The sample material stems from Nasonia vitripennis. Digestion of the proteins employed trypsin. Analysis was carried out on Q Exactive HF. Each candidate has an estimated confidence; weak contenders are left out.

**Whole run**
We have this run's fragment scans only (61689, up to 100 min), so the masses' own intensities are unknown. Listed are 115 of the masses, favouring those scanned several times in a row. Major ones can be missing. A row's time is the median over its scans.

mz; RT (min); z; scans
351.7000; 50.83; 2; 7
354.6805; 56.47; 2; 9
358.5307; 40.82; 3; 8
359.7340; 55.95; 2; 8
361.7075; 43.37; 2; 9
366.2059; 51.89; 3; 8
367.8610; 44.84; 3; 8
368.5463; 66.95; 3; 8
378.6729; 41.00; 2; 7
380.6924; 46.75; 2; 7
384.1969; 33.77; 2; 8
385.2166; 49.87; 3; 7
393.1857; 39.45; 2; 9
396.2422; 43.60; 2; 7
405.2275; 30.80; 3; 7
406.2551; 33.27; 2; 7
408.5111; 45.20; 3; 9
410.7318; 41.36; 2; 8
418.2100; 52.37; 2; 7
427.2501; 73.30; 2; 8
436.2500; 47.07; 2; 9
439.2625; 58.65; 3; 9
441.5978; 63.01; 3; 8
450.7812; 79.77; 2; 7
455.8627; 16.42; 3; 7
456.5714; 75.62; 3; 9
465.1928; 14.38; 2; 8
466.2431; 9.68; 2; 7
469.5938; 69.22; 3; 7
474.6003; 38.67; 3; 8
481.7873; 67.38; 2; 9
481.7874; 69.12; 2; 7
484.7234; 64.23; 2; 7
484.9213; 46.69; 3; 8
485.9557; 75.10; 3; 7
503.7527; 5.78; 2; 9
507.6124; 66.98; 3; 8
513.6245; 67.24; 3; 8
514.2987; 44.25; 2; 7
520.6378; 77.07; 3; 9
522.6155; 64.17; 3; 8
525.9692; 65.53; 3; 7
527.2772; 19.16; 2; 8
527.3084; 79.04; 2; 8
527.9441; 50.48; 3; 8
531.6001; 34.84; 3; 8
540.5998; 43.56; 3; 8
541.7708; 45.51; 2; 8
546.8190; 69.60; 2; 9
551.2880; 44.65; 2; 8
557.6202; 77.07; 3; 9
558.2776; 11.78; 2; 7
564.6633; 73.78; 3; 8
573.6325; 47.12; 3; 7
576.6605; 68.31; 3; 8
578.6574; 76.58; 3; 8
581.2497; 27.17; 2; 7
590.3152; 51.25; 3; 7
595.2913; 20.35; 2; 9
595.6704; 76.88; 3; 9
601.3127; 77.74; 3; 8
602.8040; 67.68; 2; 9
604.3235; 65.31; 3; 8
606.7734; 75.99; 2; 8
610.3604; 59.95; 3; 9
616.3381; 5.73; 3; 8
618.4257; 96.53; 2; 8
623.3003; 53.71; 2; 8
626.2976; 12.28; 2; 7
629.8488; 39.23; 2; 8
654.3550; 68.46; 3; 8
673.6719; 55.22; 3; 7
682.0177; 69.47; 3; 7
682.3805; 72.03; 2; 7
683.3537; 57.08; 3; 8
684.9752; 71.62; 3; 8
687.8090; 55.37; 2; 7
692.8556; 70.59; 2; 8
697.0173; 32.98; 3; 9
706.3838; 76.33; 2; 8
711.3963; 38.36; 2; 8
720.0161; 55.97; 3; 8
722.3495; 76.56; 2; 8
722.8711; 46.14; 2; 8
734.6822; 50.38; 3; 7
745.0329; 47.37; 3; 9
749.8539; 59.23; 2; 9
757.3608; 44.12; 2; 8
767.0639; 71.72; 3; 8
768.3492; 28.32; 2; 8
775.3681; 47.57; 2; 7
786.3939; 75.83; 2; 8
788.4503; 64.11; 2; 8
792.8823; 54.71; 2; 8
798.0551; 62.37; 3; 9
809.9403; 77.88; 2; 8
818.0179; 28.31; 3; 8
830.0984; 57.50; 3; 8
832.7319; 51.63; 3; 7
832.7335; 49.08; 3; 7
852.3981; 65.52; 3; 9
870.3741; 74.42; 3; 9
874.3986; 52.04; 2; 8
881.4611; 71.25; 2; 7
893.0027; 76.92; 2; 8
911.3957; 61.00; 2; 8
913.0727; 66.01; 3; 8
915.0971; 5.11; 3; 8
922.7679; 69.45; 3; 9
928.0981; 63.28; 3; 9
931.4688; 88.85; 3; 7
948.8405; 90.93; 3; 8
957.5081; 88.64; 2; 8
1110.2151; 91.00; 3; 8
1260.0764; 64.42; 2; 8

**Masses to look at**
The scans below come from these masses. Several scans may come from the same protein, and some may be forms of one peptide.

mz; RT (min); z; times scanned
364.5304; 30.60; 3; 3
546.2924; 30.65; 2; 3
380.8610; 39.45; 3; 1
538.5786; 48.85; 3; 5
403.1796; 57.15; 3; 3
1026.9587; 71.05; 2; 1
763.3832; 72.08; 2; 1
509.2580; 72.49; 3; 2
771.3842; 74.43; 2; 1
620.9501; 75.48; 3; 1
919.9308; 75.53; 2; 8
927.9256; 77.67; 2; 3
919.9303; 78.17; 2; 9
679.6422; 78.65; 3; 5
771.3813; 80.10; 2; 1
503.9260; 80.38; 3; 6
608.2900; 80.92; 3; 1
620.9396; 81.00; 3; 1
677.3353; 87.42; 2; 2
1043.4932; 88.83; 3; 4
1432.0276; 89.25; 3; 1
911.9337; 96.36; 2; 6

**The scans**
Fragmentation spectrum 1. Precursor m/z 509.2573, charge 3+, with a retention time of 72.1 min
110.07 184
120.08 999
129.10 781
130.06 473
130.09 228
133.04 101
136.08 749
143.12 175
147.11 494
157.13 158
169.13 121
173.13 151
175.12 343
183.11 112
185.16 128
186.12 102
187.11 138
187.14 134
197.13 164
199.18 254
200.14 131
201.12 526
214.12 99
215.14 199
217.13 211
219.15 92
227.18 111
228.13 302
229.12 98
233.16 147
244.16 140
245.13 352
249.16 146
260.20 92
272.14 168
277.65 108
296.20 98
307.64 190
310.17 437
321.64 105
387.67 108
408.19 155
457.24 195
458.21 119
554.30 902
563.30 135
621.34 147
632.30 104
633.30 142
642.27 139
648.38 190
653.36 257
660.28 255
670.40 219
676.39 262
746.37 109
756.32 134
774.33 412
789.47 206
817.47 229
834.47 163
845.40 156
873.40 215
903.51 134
Explained peaks: y1 at 147.11, y2 at 310.17, y3 at 457.24, y4 at 554.30, y4^2+ at 277.65, y5 at 653.36, b2 at 272.14, b3 at 458.21, b4 at 660.28, b5 at 774.33, b5^2+ at 387.67, b6 at 873.40, y1-H2O at 129.10, y1-NH3 at 130.09, b4-H2O at 642.27, b4-H2O^2+ at 321.64, b5-H2O at 756.32, a6 at 845.40, VP-CO internal at 169.13, NV-CO internal at 186.12, VP internal at 197.13, NV internal at 214.12, PF-CO internal at 217.13, PF internal at 245.13, VVP internal at 296.20, PFY internal at 408.19, Imm-F at 120.08, Imm-Y at 136.08
Ranked matches:
1) RDWW[+15.9949]NVVPFYK (likely)

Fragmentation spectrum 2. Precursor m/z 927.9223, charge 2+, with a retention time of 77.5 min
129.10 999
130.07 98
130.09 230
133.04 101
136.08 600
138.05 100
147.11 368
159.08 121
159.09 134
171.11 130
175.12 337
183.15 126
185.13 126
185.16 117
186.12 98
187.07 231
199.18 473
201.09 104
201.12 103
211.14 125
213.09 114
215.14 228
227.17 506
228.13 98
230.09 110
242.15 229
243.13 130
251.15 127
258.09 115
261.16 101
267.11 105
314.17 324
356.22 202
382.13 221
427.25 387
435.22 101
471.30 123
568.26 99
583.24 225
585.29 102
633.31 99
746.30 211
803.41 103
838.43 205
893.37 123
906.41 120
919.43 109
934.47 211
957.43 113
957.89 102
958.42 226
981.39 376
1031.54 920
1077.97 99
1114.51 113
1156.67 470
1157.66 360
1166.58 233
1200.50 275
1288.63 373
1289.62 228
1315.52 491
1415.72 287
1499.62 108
Explained peaks: y1 at 147.11, y5 at 583.24, y6 at 746.30, y7 at 893.37, y10 at 1200.50, y11 at 1315.52, y13 at 1499.62, b2 at 227.17, b3 at 356.22, b4 at 427.25, y1-H2O at 129.10, y1-NH3 at 130.09, y2-H2O at 186.12, a2 at 199.18, LEA internal at 314.17, Imm-Y at 136.08
Ranked matches:
1) ILEAIDSGYFYDTM[+31.9898]GK (very likely)

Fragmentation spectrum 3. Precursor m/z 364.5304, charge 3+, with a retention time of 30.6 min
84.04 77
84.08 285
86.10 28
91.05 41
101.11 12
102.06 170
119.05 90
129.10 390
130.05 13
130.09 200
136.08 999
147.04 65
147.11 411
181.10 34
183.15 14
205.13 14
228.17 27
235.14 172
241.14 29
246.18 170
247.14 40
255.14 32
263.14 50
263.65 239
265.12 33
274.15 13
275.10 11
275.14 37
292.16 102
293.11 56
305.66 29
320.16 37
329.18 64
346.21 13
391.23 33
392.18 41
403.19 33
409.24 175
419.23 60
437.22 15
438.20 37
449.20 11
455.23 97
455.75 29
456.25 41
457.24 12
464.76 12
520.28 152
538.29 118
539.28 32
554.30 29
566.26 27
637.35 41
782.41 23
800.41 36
Explained peaks: y1 at 147.11, y2 at 246.18, y3 at 409.24, y3^2+ at 205.13, y4 at 538.29, y5 at 637.35, y6 at 800.41, y7^2+ at 464.76, b2 at 292.16, b3 at 455.23, b4 at 554.30, y1-H2O at 129.10, y1-NH3 at 130.09, y2-H2O at 228.17, y3-H2O at 391.23, y4-H2O at 520.28, y6-H2O at 782.41, y7-H2O^2+ at 455.75, y7-NH3^2+ at 456.25, b2-H2O at 274.15, b2-NH3 at 275.14, b3-H2O at 437.22, b3-NH3 at 438.20, YV-CO internal at 235.14, YV internal at 263.14, EY-CO internal at 265.12, EY-H2O internal at 275.10, EY internal at 293.11, YVE internal at 392.18, Imm-E-H2O at 84.04, Imm-K-NH3 at 84.08, Imm-K at 101.11, Imm-E at 102.06, Imm-Y at 136.08
Ranked matches:
1) YKYVEYVK (near certain)

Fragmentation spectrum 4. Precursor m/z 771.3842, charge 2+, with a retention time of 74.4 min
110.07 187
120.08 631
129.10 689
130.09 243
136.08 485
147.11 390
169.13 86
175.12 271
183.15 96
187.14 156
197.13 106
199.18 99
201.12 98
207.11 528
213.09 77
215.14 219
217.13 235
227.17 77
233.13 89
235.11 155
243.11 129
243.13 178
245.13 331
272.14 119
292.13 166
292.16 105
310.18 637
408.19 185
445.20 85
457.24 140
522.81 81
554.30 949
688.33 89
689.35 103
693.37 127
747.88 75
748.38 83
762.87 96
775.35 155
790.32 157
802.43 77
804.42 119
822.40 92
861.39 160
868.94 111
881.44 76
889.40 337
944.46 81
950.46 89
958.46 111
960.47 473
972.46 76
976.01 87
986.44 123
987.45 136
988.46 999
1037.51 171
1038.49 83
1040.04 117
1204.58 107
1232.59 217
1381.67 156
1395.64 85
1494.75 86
Explained peaks: y1 at 147.11, y2 at 310.18, y3 at 457.24, y4 at 554.30, b2 at 272.14, b5 at 790.32, b6 at 889.40, b6^2+ at 445.20, b7 at 988.46, b9 at 1232.59, b10 at 1395.64, y1-H2O at 129.10, y1-NH3 at 130.09, y2-H2O at 292.16, a6 at 861.39, a7 at 960.47, a9 at 1204.58, prec-NH3^2+ at 762.87, VP-CO internal at 169.13, VP internal at 197.13, PF-CO internal at 217.13, PF internal at 245.13, PFY internal at 408.19, Imm-F at 120.08, Imm-Y at 136.08
Ranked matches:
1) RDWW[+31.9898]NVVPFYK (toss-up)
2) RDW[+31.9898]WNVVPFYK (toss-up)

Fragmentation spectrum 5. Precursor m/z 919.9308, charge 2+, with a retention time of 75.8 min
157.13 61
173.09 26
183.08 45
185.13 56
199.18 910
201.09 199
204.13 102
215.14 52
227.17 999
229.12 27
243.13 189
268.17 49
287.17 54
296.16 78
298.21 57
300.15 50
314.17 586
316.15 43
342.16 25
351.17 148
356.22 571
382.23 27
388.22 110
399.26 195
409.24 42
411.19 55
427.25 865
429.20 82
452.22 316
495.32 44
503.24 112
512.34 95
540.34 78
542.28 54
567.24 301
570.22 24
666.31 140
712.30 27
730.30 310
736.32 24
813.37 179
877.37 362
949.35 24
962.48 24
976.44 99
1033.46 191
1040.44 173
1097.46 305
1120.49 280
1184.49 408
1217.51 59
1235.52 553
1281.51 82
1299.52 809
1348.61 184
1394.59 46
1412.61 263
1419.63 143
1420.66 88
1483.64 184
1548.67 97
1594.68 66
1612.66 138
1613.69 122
Relative to scan 2, this peptide measures about 15.98 Da lighter. Shared peaks include that scan's b2, b3 and b4. Shifted by that mass: scan 2's y5 to 567.24, y6 to 730.30, y7 to 877.37, y11 to 1299.52, y13 to 1483.64.
Explained peaks: y2 at 204.13, y3 at 351.17, y4 at 452.22, y5 at 567.24, y6 at 730.30, y7 at 877.37, y8 at 1040.44, y9 at 1097.46, y10 at 1184.49, y11 at 1299.52, y12 at 1412.61, y13 at 1483.64, b2 at 227.17, b3 at 356.22, b4 at 427.25, b5 at 540.34, b9 at 962.48, y3-CH4SO at 287.17, y4-CH4SO at 388.22, y5-CH4SO at 503.24, y6-CH4SO at 666.31, y6-H2O at 712.30, y7-CH4SO at 813.37, y8-CH4SO at 976.44, y9-CH4SO at 1033.46, y10-CH4SO at 1120.49, y11-CH4SO at 1235.52, y11-H2O at 1281.51, y12-CH4SO at 1348.61, y12-H2O at 1394.59, y13-CH4SO at 1419.63, y14-H2O at 1594.68, b4-H2O at 409.24, a2 at 199.18, a4 at 399.26, a5 at 512.34, AI-CO internal at 157.13, EA-CO internal at 173.09, EA-H2O internal at 183.08, AI internal at 185.13, EA internal at 201.09, LE-CO internal at 215.14, ID internal at 229.12, LE internal at 243.13, LEA-H2O internal at 296.16, AID internal at 300.15, LEA internal at 314.17, IDS internal at 316.15, EAID internal at 429.20
Ranked matches:
1) ILEAIDSGYFYDTM[+15.9949]GK (near certain)

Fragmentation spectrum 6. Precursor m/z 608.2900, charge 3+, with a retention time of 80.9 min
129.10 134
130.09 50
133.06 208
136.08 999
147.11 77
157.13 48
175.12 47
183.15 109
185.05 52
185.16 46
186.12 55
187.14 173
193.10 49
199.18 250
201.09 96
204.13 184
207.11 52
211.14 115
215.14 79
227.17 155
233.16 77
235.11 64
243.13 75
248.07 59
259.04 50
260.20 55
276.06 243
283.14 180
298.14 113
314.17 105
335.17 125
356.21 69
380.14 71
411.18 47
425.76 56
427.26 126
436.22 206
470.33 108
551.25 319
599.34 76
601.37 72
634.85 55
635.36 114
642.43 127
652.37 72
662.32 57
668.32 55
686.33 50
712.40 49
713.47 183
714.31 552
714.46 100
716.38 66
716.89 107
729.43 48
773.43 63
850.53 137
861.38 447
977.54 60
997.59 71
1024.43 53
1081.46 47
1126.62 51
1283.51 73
Relative to scan 5, this peptide measures about 16.00 Da lighter. The peaks in common include scan 5's b2, b3, b4 and y2. Shifted by that mass: that scan's y3 to 335.17, y4 to 436.22, y5 to 551.25, y6 to 714.31, y7 to 861.38.
Explained peaks: y1 at 147.11, y2 at 204.13, y3 at 335.17, y4 at 436.22, y5 at 551.25, y6 at 714.31, y7 at 861.38, y8 at 1024.43, y9 at 1081.46, y11 at 1283.51, b2 at 227.17, b3 at 356.21, b4 at 427.26, y1-H2O at 129.10, y1-NH3 at 130.09, y2-H2O at 186.12, a2 at 199.18, EA internal at 201.09, LE-CO internal at 215.14, LE internal at 243.13, LEA internal at 314.17, YDT internal at 380.14, Imm-Y at 136.08
Ranked matches:
1) ILEAIDSGYFYDTMGK (near certain)

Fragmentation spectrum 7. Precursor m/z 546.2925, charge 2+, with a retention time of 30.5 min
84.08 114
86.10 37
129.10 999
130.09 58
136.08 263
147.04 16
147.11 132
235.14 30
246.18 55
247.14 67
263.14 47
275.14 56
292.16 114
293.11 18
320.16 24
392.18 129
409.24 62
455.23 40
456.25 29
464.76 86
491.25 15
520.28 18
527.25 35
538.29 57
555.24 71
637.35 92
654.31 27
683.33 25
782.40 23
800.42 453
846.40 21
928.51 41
The same neutral mass as scan 3, in a different charge state and at about the same time. The peaks in common include that scan's b3, y1, y2, y3, y4, y5, y6 and y7^2+.
Explained peaks: y1 at 147.11, y2 at 246.18, y3 at 409.24, y4 at 538.29, y5 at 637.35, y6 at 800.42, y7 at 928.51, y7^2+ at 464.76, b2 at 292.16, b3 at 455.23, b5 at 683.33, b6 at 846.40, y1-H2O at 129.10, y1-NH3 at 130.09, y4-H2O at 520.28, y6-H2O at 782.40, y7-NH3^2+ at 456.25, b2-NH3 at 275.14, YV-CO internal at 235.14, YV internal at 263.14, EY internal at 293.11, YVE internal at 392.18, VEYV internal at 491.25, YVEY internal at 555.24, Imm-K-NH3 at 84.08, Imm-Y at 136.08
Ranked matches:
1) YKYVEYVK (near certain)

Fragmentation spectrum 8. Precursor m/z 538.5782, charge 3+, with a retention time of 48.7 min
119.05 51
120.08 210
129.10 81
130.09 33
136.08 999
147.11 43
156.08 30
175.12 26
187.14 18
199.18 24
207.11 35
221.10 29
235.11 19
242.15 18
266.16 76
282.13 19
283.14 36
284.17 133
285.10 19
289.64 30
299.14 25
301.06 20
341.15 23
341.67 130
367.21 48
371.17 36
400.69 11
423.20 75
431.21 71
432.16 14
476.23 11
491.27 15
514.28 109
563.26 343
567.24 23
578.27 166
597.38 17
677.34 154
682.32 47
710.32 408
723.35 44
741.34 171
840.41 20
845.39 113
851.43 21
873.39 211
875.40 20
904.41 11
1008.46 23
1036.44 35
Explained peaks: y1 at 147.11, y2 at 284.17, y3 at 431.21, y4 at 578.27, y4^2+ at 289.64, y5 at 741.34, y5^2+ at 371.17, b2 at 235.11, b5 at 563.26, b5^2+ at 282.13, b6 at 710.32, b7 at 873.39, b8 at 1036.44, y1-H2O at 129.10, y1-NH3 at 130.09, y2-H2O at 266.16, y3-CH4SO at 367.21, y4-CH4SO at 514.28, y5-CH4SO at 677.34, y6-CH4SO at 840.41, a2 at 207.11, a7 at 845.39, a8 at 1008.46, M[+15.9949]H internal at 285.10, FRGD internal at 476.23, Imm-F at 120.08, Imm-Y at 136.08
Ranked matches:
1) SFRGDFYYFM[+15.9949]HK (near certain)

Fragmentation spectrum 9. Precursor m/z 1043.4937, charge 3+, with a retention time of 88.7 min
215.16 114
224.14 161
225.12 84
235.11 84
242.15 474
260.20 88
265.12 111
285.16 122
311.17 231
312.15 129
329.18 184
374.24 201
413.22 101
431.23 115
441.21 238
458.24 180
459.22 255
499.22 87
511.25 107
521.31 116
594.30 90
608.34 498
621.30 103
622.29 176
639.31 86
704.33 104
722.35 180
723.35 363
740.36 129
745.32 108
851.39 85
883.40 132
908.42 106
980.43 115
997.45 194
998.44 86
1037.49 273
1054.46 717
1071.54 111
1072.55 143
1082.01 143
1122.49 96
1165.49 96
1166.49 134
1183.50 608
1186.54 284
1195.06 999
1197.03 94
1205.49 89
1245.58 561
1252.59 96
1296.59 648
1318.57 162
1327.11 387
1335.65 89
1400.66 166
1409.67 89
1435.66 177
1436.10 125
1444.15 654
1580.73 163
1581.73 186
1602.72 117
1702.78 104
Explained peaks: y2 at 260.20, y3 at 374.24, y4 at 521.31, y5 at 608.34, y7 at 883.40, y8 at 997.45, y8^2+ at 499.22, y9 at 1054.46, y10 at 1183.50, y11 at 1296.59, y12 at 1409.67, y14 at 1580.73, y21^2+ at 1195.06, y22^2+ at 1245.58, y23^2+ at 1327.11, y24^2+ at 1400.66, y25^2+ at 1444.15, b2 at 242.15, b3 at 329.18, b5 at 639.31, b6 at 740.36, b12 at 1435.66, y10-H2O at 1165.49, y10-NH3 at 1166.49, y21-NH3^2+ at 1186.54, b2-H2O at 224.14, b2-NH3 at 225.12, b3-H2O at 311.17, b3-NH3 at 312.15, b4-H2O at 458.24, b4-NH3 at 459.22, b5-H2O at 621.30, b5-NH3 at 622.29, b6-H2O at 722.35, b15-NH3 at 1702.78, prec-H2O^3+ at 1037.49, SF internal at 235.11, YT internal at 265.12, GLN internal at 285.16, y14 isotope at 1581.73
Ranked matches:
1) QISFYTPEGLNYLGNIIEGNC[+57.0215]DSFNIK + a sodium ion in place of a proton (+21.982 Da) (site open) (very likely)

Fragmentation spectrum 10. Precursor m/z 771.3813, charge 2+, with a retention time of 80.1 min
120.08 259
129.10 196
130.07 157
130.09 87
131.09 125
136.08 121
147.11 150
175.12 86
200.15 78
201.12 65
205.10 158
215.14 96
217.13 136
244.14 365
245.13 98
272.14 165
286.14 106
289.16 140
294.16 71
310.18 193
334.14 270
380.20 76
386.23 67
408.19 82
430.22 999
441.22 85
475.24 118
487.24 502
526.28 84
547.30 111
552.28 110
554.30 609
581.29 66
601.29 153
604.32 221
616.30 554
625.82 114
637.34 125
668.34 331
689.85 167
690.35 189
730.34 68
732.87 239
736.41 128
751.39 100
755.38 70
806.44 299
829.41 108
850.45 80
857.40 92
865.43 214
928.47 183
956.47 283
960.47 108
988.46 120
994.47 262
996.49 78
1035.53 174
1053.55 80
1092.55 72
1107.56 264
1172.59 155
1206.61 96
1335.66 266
Explained peaks: y1 at 147.11, y2 at 310.18, y4 at 554.30, b2 at 272.14, b7 at 988.46, y1-H2O at 129.10, y1-NH3 at 130.09, y8-NH3 at 1035.53, a2 at 244.14, a7 at 960.47, Imm-F at 120.08, Imm-Y at 136.08
Ranked matches:
1) RDW[+31.9898]WNVVPFYK (long shot)
2) RDWW[+31.9898]NVVPFYK (long shot)

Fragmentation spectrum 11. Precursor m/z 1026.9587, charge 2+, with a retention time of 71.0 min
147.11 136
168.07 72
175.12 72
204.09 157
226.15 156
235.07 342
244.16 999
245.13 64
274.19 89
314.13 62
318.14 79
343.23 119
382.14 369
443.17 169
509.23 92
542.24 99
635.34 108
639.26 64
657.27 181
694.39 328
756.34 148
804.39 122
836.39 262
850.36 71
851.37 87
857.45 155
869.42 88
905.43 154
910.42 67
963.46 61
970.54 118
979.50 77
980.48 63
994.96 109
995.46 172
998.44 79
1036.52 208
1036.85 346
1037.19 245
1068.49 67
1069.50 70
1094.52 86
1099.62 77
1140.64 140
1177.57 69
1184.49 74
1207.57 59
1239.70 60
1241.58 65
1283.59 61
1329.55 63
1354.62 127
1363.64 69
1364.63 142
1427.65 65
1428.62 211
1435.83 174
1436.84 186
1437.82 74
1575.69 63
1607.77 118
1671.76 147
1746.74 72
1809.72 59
Explained peaks: y1 at 147.11, y2 at 244.16, y3 at 343.23, y5 at 635.34, y8 at 979.50, y9 at 1094.52, y10 at 1241.58, y11 at 1427.65, y13 at 1671.76, y13^2+ at 836.39, b2 at 235.07, b3 at 382.14, b14 at 1809.72, y2-H2O at 226.15, y10-CH4SO at 1177.57, y11-CH4SO at 1363.64, y13-CH4SO at 1607.77, y13-CH4SO^2+ at 804.39, b3-CH4SO at 318.14, prec-CH4SO^2+ at 994.96, prec-CH4SO^2+ isotope at 995.46
Ranked matches:
1) M[+15.9949]SFPFWM[+15.9949]DTKDYEVPK (near certain)

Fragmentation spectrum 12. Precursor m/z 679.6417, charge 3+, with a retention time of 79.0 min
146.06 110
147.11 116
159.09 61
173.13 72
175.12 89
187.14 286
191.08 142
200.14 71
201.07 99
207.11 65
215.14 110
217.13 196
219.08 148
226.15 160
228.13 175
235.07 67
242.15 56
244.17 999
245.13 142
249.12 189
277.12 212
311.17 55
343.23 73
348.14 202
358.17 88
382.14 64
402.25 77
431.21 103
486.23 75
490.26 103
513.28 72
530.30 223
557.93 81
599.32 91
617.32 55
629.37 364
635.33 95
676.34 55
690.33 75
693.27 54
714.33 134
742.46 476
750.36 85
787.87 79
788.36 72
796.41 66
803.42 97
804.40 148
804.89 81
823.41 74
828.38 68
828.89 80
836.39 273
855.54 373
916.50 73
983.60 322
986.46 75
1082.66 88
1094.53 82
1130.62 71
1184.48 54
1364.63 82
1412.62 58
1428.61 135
Against scan 11, the neutral mass is about 16.00 Da lighter. Recurring here: that scan's y1, y2, y3, y5, y9 and y13^2+. Shifted by that mass: scan 11's b2 to 219.08.
Explained peaks: y1 at 147.11, y2 at 244.17, y3 at 343.23, y5 at 635.33, y6 at 750.36, y8^2+ at 490.26, y9 at 1094.53, y11^2+ at 714.33, y12^2+ at 787.87, y13^2+ at 836.39, y13^3+ at 557.93, b2 at 219.08, y2-H2O at 226.15, y5-H2O at 617.32, b2-H2O at 201.07, b3-H2O at 348.14, a2 at 191.08, PFW internal at 431.21, PFWM[+15.9949]D internal at 693.27, Imm-W at 159.09
Ranked matches:
1) MSFPFWM[+15.9949]DTKDYEVPK (near certain)

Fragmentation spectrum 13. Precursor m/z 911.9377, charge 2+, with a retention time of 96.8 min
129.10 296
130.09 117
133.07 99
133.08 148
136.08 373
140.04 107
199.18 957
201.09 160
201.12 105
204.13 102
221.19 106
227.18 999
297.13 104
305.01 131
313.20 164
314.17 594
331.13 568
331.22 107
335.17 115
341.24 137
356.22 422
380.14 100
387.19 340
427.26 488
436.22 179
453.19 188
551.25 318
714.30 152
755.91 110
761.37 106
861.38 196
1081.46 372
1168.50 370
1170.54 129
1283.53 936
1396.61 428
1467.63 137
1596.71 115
Same neutral mass as scan 6, in a different charge state, but 16 min later. The peaks in common include scan 6's y2, y3, y4, y5, y6, y7, y9 and y11.
Explained peaks: y2 at 204.13, y3 at 335.17, y4 at 436.22, y5 at 551.25, y6 at 714.30, y7 at 861.38, y9 at 1081.46, y10 at 1168.50, y11 at 1283.53, y12 at 1396.61, y13 at 1467.63, y14 at 1596.71, b2 at 227.18, b3 at 356.22, b4 at 427.26, y1-H2O at 129.10, y1-NH3 at 130.09, a2 at 199.18, EA internal at 201.09, LEA internal at 314.17, Imm-Y at 136.08
Ranked matches:
1) ILEAIDSGYFYDTMGK (very likely)

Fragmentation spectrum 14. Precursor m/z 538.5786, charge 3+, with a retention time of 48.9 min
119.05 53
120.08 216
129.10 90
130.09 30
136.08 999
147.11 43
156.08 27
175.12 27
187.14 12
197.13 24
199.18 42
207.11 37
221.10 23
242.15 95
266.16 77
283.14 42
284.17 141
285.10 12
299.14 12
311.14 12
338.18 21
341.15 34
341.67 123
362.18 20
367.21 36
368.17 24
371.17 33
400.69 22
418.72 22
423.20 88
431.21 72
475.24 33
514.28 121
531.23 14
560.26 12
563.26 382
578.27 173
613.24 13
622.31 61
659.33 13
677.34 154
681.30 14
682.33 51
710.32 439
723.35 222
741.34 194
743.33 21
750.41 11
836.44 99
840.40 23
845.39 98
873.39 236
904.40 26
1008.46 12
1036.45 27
Same precursor as scan 8 and at about the same time. Shared peaks include scan 8's b7, b8, y1, y2, y3, y4, y5 and y5^2+.
Explained peaks: y1 at 147.11, y2 at 284.17, y3 at 431.21, y4 at 578.27, y5 at 741.34, y5^2+ at 371.17, y6 at 904.40, b5 at 563.26, b6 at 710.32, b7 at 873.39, b8 at 1036.45, y1-H2O at 129.10, y1-NH3 at 130.09, y2-H2O at 266.16, y3-CH4SO at 367.21, y4-CH4SO at 514.28, y5-CH4SO at 677.34, y6-CH4SO at 840.40, a2 at 207.11, a6 at 682.33, a7 at 845.39, a8 at 1008.46, FY-CO internal at 283.14, M[+15.9949]H internal at 285.10, FY internal at 311.14, Imm-F at 120.08, Imm-Y at 136.08
Ranked matches:
1) SFRGDFYYFM[+15.9949]HK (near certain)

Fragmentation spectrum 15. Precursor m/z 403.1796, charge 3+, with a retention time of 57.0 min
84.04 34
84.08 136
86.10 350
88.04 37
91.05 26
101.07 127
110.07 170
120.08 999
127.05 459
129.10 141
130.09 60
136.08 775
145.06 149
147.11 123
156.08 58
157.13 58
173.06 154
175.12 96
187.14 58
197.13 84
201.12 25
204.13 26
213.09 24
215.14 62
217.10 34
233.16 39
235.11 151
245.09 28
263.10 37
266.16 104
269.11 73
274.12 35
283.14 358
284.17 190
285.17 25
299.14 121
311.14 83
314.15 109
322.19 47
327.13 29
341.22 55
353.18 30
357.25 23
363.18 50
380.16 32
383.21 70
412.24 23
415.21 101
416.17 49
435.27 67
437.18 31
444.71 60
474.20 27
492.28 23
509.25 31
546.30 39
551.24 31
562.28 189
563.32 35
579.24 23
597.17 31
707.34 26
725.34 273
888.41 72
Explained peaks: y1 at 147.11, y2 at 284.17, y3 at 415.21, y4 at 562.28, y5 at 725.34, y5^2+ at 363.18, y6 at 888.41, y6^2+ at 444.71, b2 at 173.06, y1-H2O at 129.10, y1-NH3 at 130.09, y2-H2O at 266.16, a2 at 145.06, DF-CO internal at 235.11, DF internal at 263.10, MH internal at 269.11, FY-CO internal at 283.14, YY-CO internal at 299.14, FY internal at 311.14, YY internal at 327.13, FYY internal at 474.20, YFMH internal at 579.24, Imm-K-NH3 at 84.08, Imm-D at 88.04, Imm-H at 110.07, Imm-F at 120.08, Imm-Y at 136.08
Ranked matches:
1) GDFYYFMHK (near certain)

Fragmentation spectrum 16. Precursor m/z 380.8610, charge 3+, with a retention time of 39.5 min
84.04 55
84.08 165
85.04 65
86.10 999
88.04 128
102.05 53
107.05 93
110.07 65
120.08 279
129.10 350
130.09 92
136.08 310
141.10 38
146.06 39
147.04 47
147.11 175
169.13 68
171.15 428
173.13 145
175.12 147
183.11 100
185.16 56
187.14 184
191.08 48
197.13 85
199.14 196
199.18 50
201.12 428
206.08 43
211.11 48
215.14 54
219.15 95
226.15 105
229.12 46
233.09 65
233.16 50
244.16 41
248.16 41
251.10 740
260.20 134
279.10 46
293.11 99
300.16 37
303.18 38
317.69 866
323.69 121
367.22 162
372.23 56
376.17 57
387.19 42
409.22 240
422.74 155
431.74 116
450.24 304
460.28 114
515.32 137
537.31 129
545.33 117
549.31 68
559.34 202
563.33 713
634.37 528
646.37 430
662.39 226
Explained peaks: y1 at 175.12, y3 at 409.22, y4 at 537.31, y5 at 634.37, y5^2+ at 317.69, y6^2+ at 367.22, y7^2+ at 431.74, b2 at 279.10, y7-H2O^2+ at 422.74, a1 at 88.04, a2 at 251.10, Imm-E-H2O at 84.04, Imm-K-NH3 at 84.08, Imm-E at 102.05, Imm-F at 120.08, Imm-Y at 136.08
Ranked matches:
1) DYEVPKSFR (near certain)

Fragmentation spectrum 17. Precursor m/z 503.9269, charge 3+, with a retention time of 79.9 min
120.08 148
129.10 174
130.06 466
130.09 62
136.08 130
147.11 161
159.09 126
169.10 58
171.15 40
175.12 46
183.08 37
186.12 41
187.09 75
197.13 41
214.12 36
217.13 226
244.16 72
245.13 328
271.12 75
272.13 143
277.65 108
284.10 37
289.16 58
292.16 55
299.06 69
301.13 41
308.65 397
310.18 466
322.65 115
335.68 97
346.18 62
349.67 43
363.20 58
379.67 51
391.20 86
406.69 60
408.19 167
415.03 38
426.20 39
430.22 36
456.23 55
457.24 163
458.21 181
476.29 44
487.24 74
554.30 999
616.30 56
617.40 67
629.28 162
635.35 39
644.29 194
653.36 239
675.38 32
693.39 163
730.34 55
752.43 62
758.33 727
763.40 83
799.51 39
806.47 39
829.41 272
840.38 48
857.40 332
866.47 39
Explained peaks: y1 at 147.11, y2 at 310.18, y3 at 457.24, y4 at 554.30, y4^2+ at 277.65, y5 at 653.36, y6 at 752.43, y7 at 866.47, b2 at 272.13, b3 at 458.21, b4 at 644.29, b4^2+ at 322.65, b5 at 758.33, b5^2+ at 379.67, b6 at 857.40, y1-H2O at 129.10, y1-NH3 at 130.09, y2-H2O at 292.16, b6-NH3 at 840.38, a3 at 430.22, a4 at 616.30, a5 at 730.34, a6 at 829.41, NV-CO internal at 186.12, VP internal at 197.13, NV internal at 214.12, PF-CO internal at 217.13, PF internal at 245.13, WN internal at 301.13, PFY internal at 408.19, Imm-F at 120.08, Imm-Y at 136.08, Imm-W at 159.09
Ranked matches:
1) RDWWNVVPFYK (near certain)

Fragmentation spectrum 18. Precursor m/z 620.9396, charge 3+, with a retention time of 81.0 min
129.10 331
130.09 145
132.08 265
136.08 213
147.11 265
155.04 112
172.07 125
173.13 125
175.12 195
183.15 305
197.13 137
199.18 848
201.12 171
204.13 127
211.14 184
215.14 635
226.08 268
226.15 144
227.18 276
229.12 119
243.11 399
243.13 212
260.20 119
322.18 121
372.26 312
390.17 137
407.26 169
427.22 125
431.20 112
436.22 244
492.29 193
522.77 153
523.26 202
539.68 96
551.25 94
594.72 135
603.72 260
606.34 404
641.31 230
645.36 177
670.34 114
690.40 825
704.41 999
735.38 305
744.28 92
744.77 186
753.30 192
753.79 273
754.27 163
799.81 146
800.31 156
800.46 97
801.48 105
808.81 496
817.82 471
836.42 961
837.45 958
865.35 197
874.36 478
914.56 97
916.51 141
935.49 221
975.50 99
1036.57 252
Explained peaks: y1 at 147.11, y2 at 204.13, y4 at 436.22, y5 at 551.25, y13^2+ at 753.30, y14^2+ at 817.82, y15^2+ at 874.36, b2 at 227.18, y1-H2O at 129.10, y1-NH3 at 130.09, y14-H2O^2+ at 808.81, y15-H2O^2+ at 865.35, a2 at 199.18, Imm-Y at 136.08
Ranked matches:
1) ILEAIDSGYFYDTMGK plus a calcium ion in place of two protons (+37.947 Da), site not determined (toss-up)

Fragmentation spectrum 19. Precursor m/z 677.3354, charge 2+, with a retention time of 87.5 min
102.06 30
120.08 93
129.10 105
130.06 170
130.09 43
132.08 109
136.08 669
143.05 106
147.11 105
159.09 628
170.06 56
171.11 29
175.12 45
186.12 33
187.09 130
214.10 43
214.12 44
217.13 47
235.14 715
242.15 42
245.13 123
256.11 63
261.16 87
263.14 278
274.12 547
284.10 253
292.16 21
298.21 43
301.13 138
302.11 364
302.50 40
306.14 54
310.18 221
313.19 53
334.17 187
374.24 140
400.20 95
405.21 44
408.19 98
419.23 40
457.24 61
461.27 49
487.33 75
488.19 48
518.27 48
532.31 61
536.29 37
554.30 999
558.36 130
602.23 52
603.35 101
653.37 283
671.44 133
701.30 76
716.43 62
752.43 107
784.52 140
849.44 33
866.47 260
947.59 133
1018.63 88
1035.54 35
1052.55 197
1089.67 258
Compared with scan 17, this peptide measures about 156.10 Da lighter. The peaks in common include scan 17's y1, y2, y3, y4, y5, y6 and y7. Shifted by that mass: that scan's b3 to 302.11 (b2 here), b4 to 488.19 (b3 here), b5 to 602.23 (b4 here), b6 to 701.30 (b5 here).
Explained peaks: y1 at 147.11, y2 at 310.18, y3 at 457.24, y4 at 554.30, y5 at 653.37, y6 at 752.43, y7 at 866.47, y8 at 1052.55, b2 at 302.11, b3 at 488.19, b4 at 602.23, b5 at 701.30, y1-H2O at 129.10, y1-NH3 at 130.09, y2-H2O at 292.16, y4-H2O at 536.29, y7-NH3 at 849.44, y8-NH3 at 1035.54, y8-NH3^2+ at 518.27, b2-H2O at 284.10, a2 at 274.12, NV-CO internal at 186.12, NV internal at 214.12, PF-CO internal at 217.13, PF internal at 245.13, WN internal at 301.13, NVV internal at 313.19, WNV internal at 400.20, PFY internal at 408.19, Imm-F at 120.08, Imm-Y at 136.08, Imm-W at 159.09
Ranked matches:
1) DWWNVVPFYK (near certain)
Another precursor seems to contribute: YVAAYLLAILGGK, charge 2, m/z 676.40; its peaks: y3 at 261.16, b2 at 263.14, b3 at 334.17, y4 at 374.24, b4 at 405.21, y5 at 487.33, y6 at 558.36, y7 at 671.44, y8 at 784.52, y9 at 947.59, y10 at 1018.63, y11 at 1089.67

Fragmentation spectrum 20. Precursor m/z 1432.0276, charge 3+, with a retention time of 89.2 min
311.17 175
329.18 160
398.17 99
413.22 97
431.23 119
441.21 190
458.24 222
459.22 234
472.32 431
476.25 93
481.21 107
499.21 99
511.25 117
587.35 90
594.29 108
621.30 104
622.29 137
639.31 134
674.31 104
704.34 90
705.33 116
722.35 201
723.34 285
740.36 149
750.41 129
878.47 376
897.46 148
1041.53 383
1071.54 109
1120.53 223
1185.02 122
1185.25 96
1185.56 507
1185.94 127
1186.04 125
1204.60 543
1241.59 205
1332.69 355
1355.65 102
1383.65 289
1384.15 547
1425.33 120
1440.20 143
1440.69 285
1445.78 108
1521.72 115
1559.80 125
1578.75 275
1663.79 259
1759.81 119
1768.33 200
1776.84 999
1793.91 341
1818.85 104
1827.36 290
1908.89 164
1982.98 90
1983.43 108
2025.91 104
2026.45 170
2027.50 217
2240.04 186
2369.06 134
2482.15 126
Explained peaks: y4 at 472.32, y5 at 587.35, y6 at 750.41, y8 at 878.47, y9 at 1041.53, y10 at 1204.60, y11 at 1332.69, y12 at 1445.78, y13 at 1559.80, y15 at 1793.91, y15^2+ at 897.46, y19 at 2240.04, y19^2+ at 1120.53, y20 at 2369.06, y20^2+ at 1185.02, y21 at 2482.15, y21^2+ at 1241.59, y24^2+ at 1383.65, y25^2+ at 1440.20, y26^2+ at 1521.72, y27^2+ at 1578.75, y29^2+ at 1663.79, y31^2+ at 1776.84, y32^2+ at 1827.36, y33^2+ at 1908.89, b3 at 329.18, b4 at 476.25, b5 at 639.31, b6 at 740.36, y8-NH3^2+ at 431.23, y10-NH3^2+ at 594.29, y31-NH3^2+ at 1768.33, y32-NH3^2+ at 1818.85, b3-H2O at 311.17, b4-H2O at 458.24, b4-NH3 at 459.22, b5-H2O at 621.30, b5-NH3 at 622.29, b6-H2O at 722.35, b6-NH3 at 723.34, prec-H2O^3+ at 1425.33, SFY internal at 398.17, SFYT internal at 499.21, ISFY internal at 511.25, PEGLNY internal at 674.31, y24^2+ isotope at 1384.15, y25^2+ isotope at 1440.69
Ranked matches:
1) QISFYTPEGLNYLGNIIEGNC[+57.0215]DSFNIKYYGAYDLLAR picked at isotope +2 (near certain)

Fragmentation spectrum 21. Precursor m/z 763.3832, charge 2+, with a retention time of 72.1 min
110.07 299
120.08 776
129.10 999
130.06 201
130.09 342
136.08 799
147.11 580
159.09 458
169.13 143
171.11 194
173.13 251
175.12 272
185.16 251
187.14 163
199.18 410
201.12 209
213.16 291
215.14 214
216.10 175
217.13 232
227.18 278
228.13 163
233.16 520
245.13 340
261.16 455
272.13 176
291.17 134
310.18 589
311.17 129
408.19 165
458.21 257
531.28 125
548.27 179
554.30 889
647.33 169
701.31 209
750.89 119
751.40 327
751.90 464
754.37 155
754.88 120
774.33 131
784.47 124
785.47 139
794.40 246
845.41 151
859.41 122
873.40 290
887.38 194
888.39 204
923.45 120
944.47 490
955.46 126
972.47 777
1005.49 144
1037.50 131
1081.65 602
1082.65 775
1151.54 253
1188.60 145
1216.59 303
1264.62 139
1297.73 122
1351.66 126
Relative to scan 17, this peptide measures about 15.99 Da heavier. Shared peaks include that scan's b2, b3, y1, y2 and y4. Shifted by that mass: that scan's b5 to 774.33, b6 to 873.40.
Explained peaks: y1 at 147.11, y2 at 310.18, y4 at 554.30, b2 at 272.13, b3 at 458.21, b5 at 774.33, b6 at 873.40, b7 at 972.47, b9 at 1216.59, y1-H2O at 129.10, y1-NH3 at 130.09, y10-H2O at 1351.66, a6 at 845.41, a7 at 944.47, a9 at 1188.60, PFY internal at 408.19, Imm-F at 120.08, Imm-Y at 136.08, Imm-W at 159.09
Ranked matches:
1) RDWW[+15.9949]NVVPFYK (likely)

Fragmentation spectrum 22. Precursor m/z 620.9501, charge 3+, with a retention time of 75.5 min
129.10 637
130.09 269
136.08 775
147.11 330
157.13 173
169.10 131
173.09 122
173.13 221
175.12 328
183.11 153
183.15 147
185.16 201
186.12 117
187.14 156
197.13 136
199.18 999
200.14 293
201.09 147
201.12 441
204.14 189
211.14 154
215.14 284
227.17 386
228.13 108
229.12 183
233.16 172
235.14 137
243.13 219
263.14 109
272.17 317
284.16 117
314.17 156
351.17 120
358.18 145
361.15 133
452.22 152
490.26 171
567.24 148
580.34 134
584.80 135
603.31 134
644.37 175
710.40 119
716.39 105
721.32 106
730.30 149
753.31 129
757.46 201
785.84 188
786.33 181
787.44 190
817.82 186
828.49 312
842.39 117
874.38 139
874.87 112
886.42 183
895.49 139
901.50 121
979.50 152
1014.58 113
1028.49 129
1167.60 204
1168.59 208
Relative to scan 5, this peptide measures about 21.98 Da heavier. The peaks in common include that scan's b2, y2, y3, y4, y5 and y6.
Explained peaks: y1 at 147.11, y2 at 204.14, y3 at 351.17, y4 at 452.22, y5 at 567.24, y6 at 730.30, y13^2+ at 753.31, y15^2+ at 874.38, b2 at 227.17, y1-H2O at 129.10, y1-NH3 at 130.09, y2-H2O at 186.12, a2 at 199.18, LEA internal at 314.17, Imm-Y at 136.08
Ranked matches:
1) ILEAIDSGYFYDTM[+15.9949]GK plus a sodium ion in place of a proton (+21.982 Da), site not determined (very likely)

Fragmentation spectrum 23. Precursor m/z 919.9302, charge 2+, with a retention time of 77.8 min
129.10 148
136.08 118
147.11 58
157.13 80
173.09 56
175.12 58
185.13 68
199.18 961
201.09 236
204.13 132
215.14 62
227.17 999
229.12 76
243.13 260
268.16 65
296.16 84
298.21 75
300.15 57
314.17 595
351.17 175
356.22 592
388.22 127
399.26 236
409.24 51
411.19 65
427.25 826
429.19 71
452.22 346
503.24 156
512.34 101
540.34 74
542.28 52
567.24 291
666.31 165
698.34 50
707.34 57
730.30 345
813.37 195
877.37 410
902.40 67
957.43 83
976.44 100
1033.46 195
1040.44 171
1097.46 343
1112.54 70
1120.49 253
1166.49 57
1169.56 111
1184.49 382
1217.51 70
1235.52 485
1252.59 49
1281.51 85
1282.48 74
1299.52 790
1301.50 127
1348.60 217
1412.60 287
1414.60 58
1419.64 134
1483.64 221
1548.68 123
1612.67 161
Same precursor as scan 5, but 2 min later. The peaks in common include scan 5's y6, y7, y8, y9, y10, y11, y12 and y13.
Explained peaks: y1 at 147.11, y2 at 204.13, y3 at 351.17, y4 at 452.22, y5 at 567.24, y6 at 730.30, y7 at 877.37, y8 at 1040.44, y9 at 1097.46, y10 at 1184.49, y11 at 1299.52, y12 at 1412.60, y13 at 1483.64, y14 at 1612.67, b2 at 227.17, b3 at 356.22, b4 at 427.25, b5 at 540.34, y1-H2O at 129.10, y4-CH4SO at 388.22, y5-CH4SO at 503.24, y6-CH4SO at 666.31, y7-CH4SO at 813.37, y8-CH4SO at 976.44, y9-CH4SO at 1033.46, y10-CH4SO at 1120.49, y11-CH4SO at 1235.52, y11-H2O at 1281.51, y11-NH3 at 1282.48, y12-CH4SO at 1348.60, y13-CH4SO at 1419.64, y14-CH4SO at 1548.68, b4-H2O at 409.24, a2 at 199.18, a4 at 399.26, a5 at 512.34, AI-CO internal at 157.13, EA-CO internal at 173.09, AI internal at 185.13, EA internal at 201.09, LE-CO internal at 215.14, ID internal at 229.12, LE internal at 243.13, LEA-H2O internal at 296.16, AID internal at 300.15, LEA internal at 314.17, Imm-Y at 136.08
Ranked matches:
1) ILEAIDSGYFYDTM[+15.9949]GK (near certain)

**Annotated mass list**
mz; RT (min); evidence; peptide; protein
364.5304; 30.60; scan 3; YKYVEYVK; Uncharacterized protein (A0A7M7IX93)
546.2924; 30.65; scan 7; YKYVEYVK; Uncharacterized protein (A0A7M7IX93)
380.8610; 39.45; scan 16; DYEVPKSFR; Uncharacterized protein (A0A7M7IX93)
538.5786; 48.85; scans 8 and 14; SFRGDFYYFM[+15.9949]HK; Uncharacterized protein (A0A7M7IX93)
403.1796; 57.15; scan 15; GDFYYFMHK; Uncharacterized protein (A0A7M7IX93)
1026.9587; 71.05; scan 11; M[+15.9949]SFPFWM[+15.9949]DTKDYEVPK; Uncharacterized protein (A0A7M7IX93)
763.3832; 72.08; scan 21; RDWW[+15.9949]NVVPFYK (uncertain); Uncharacterized protein (A0A7M7IX93), if the peptide is right
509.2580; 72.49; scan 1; RDWW[+15.9949]NVVPFYK (uncertain); Uncharacterized protein (A0A7M7IX93), if the peptide is right
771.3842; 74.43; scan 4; RDWW[+31.9898]NVVPFYK (site uncertain); Uncharacterized protein (A0A7M7IX93)
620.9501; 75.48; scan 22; ILEAIDSGYFYDTM[+15.9949]GK, carrying a sodium ion in place of a proton (+21.982 Da) at an undetermined site; Uncharacterized protein (A0A7M7IX93)
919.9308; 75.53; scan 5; ILEAIDSGYFYDTM[+15.9949]GK; Uncharacterized protein (A0A7M7IX93)
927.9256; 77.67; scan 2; ILEAIDSGYFYDTM[+31.9898]GK; Uncharacterized protein (A0A7M7IX93)
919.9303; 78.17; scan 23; ILEAIDSGYFYDTM[+15.9949]GK; Uncharacterized protein (A0A7M7IX93)
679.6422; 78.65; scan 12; MSFPFWM[+15.9949]DTKDYEVPK; Uncharacterized protein (A0A7M7IX93)
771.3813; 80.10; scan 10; RDW[+31.9898]WNVVPFYK (only a guess); Uncharacterized protein (A0A7M7IX93), if the peptide is right
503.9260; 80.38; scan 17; RDWWNVVPFYK; Uncharacterized protein (A0A7M7IX93)
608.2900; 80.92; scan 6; ILEAIDSGYFYDTMGK; Uncharacterized protein (A0A7M7IX93)
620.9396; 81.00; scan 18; ILEAIDSGYFYDTMGK with a calcium ion in place of two protons (+37.947 Da) (unlocalised) (only a guess); Uncharacterized protein (A0A7M7IX93), if the peptide is right
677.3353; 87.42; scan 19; DWWNVVPFYK; Uncharacterized protein (A0A7M7IX93)
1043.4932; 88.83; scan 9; QISFYTPEGLNYLGNIIEGNC[+57.0215]DSFNIK + a sodium ion in place of a proton (+21.982 Da) (site open); Uncharacterized protein (A0A7M7IX93)
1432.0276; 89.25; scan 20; QISFYTPEGLNYLGNIIEGNC[+57.0215]DSFNIKYYGAYDLLAR picked at isotope +2; Uncharacterized protein (A0A7M7IX93)
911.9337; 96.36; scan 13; ILEAIDSGYFYDTMGK; Uncharacterized protein (A0A7M7IX93)

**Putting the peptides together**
- Scans 2, 3, 4, 5, 6, 7, 8, 9, 11, 12, 13, 14, 15, 16, 17, 19, 20, 22 and 23: 10 peptides of Uncharacterized protein (A0A7M7IX93). These scans cover residues 249-276, 322-340 and 346-398 of its 698 residues. Scans 1, 10, 18 and 21 may belong here too.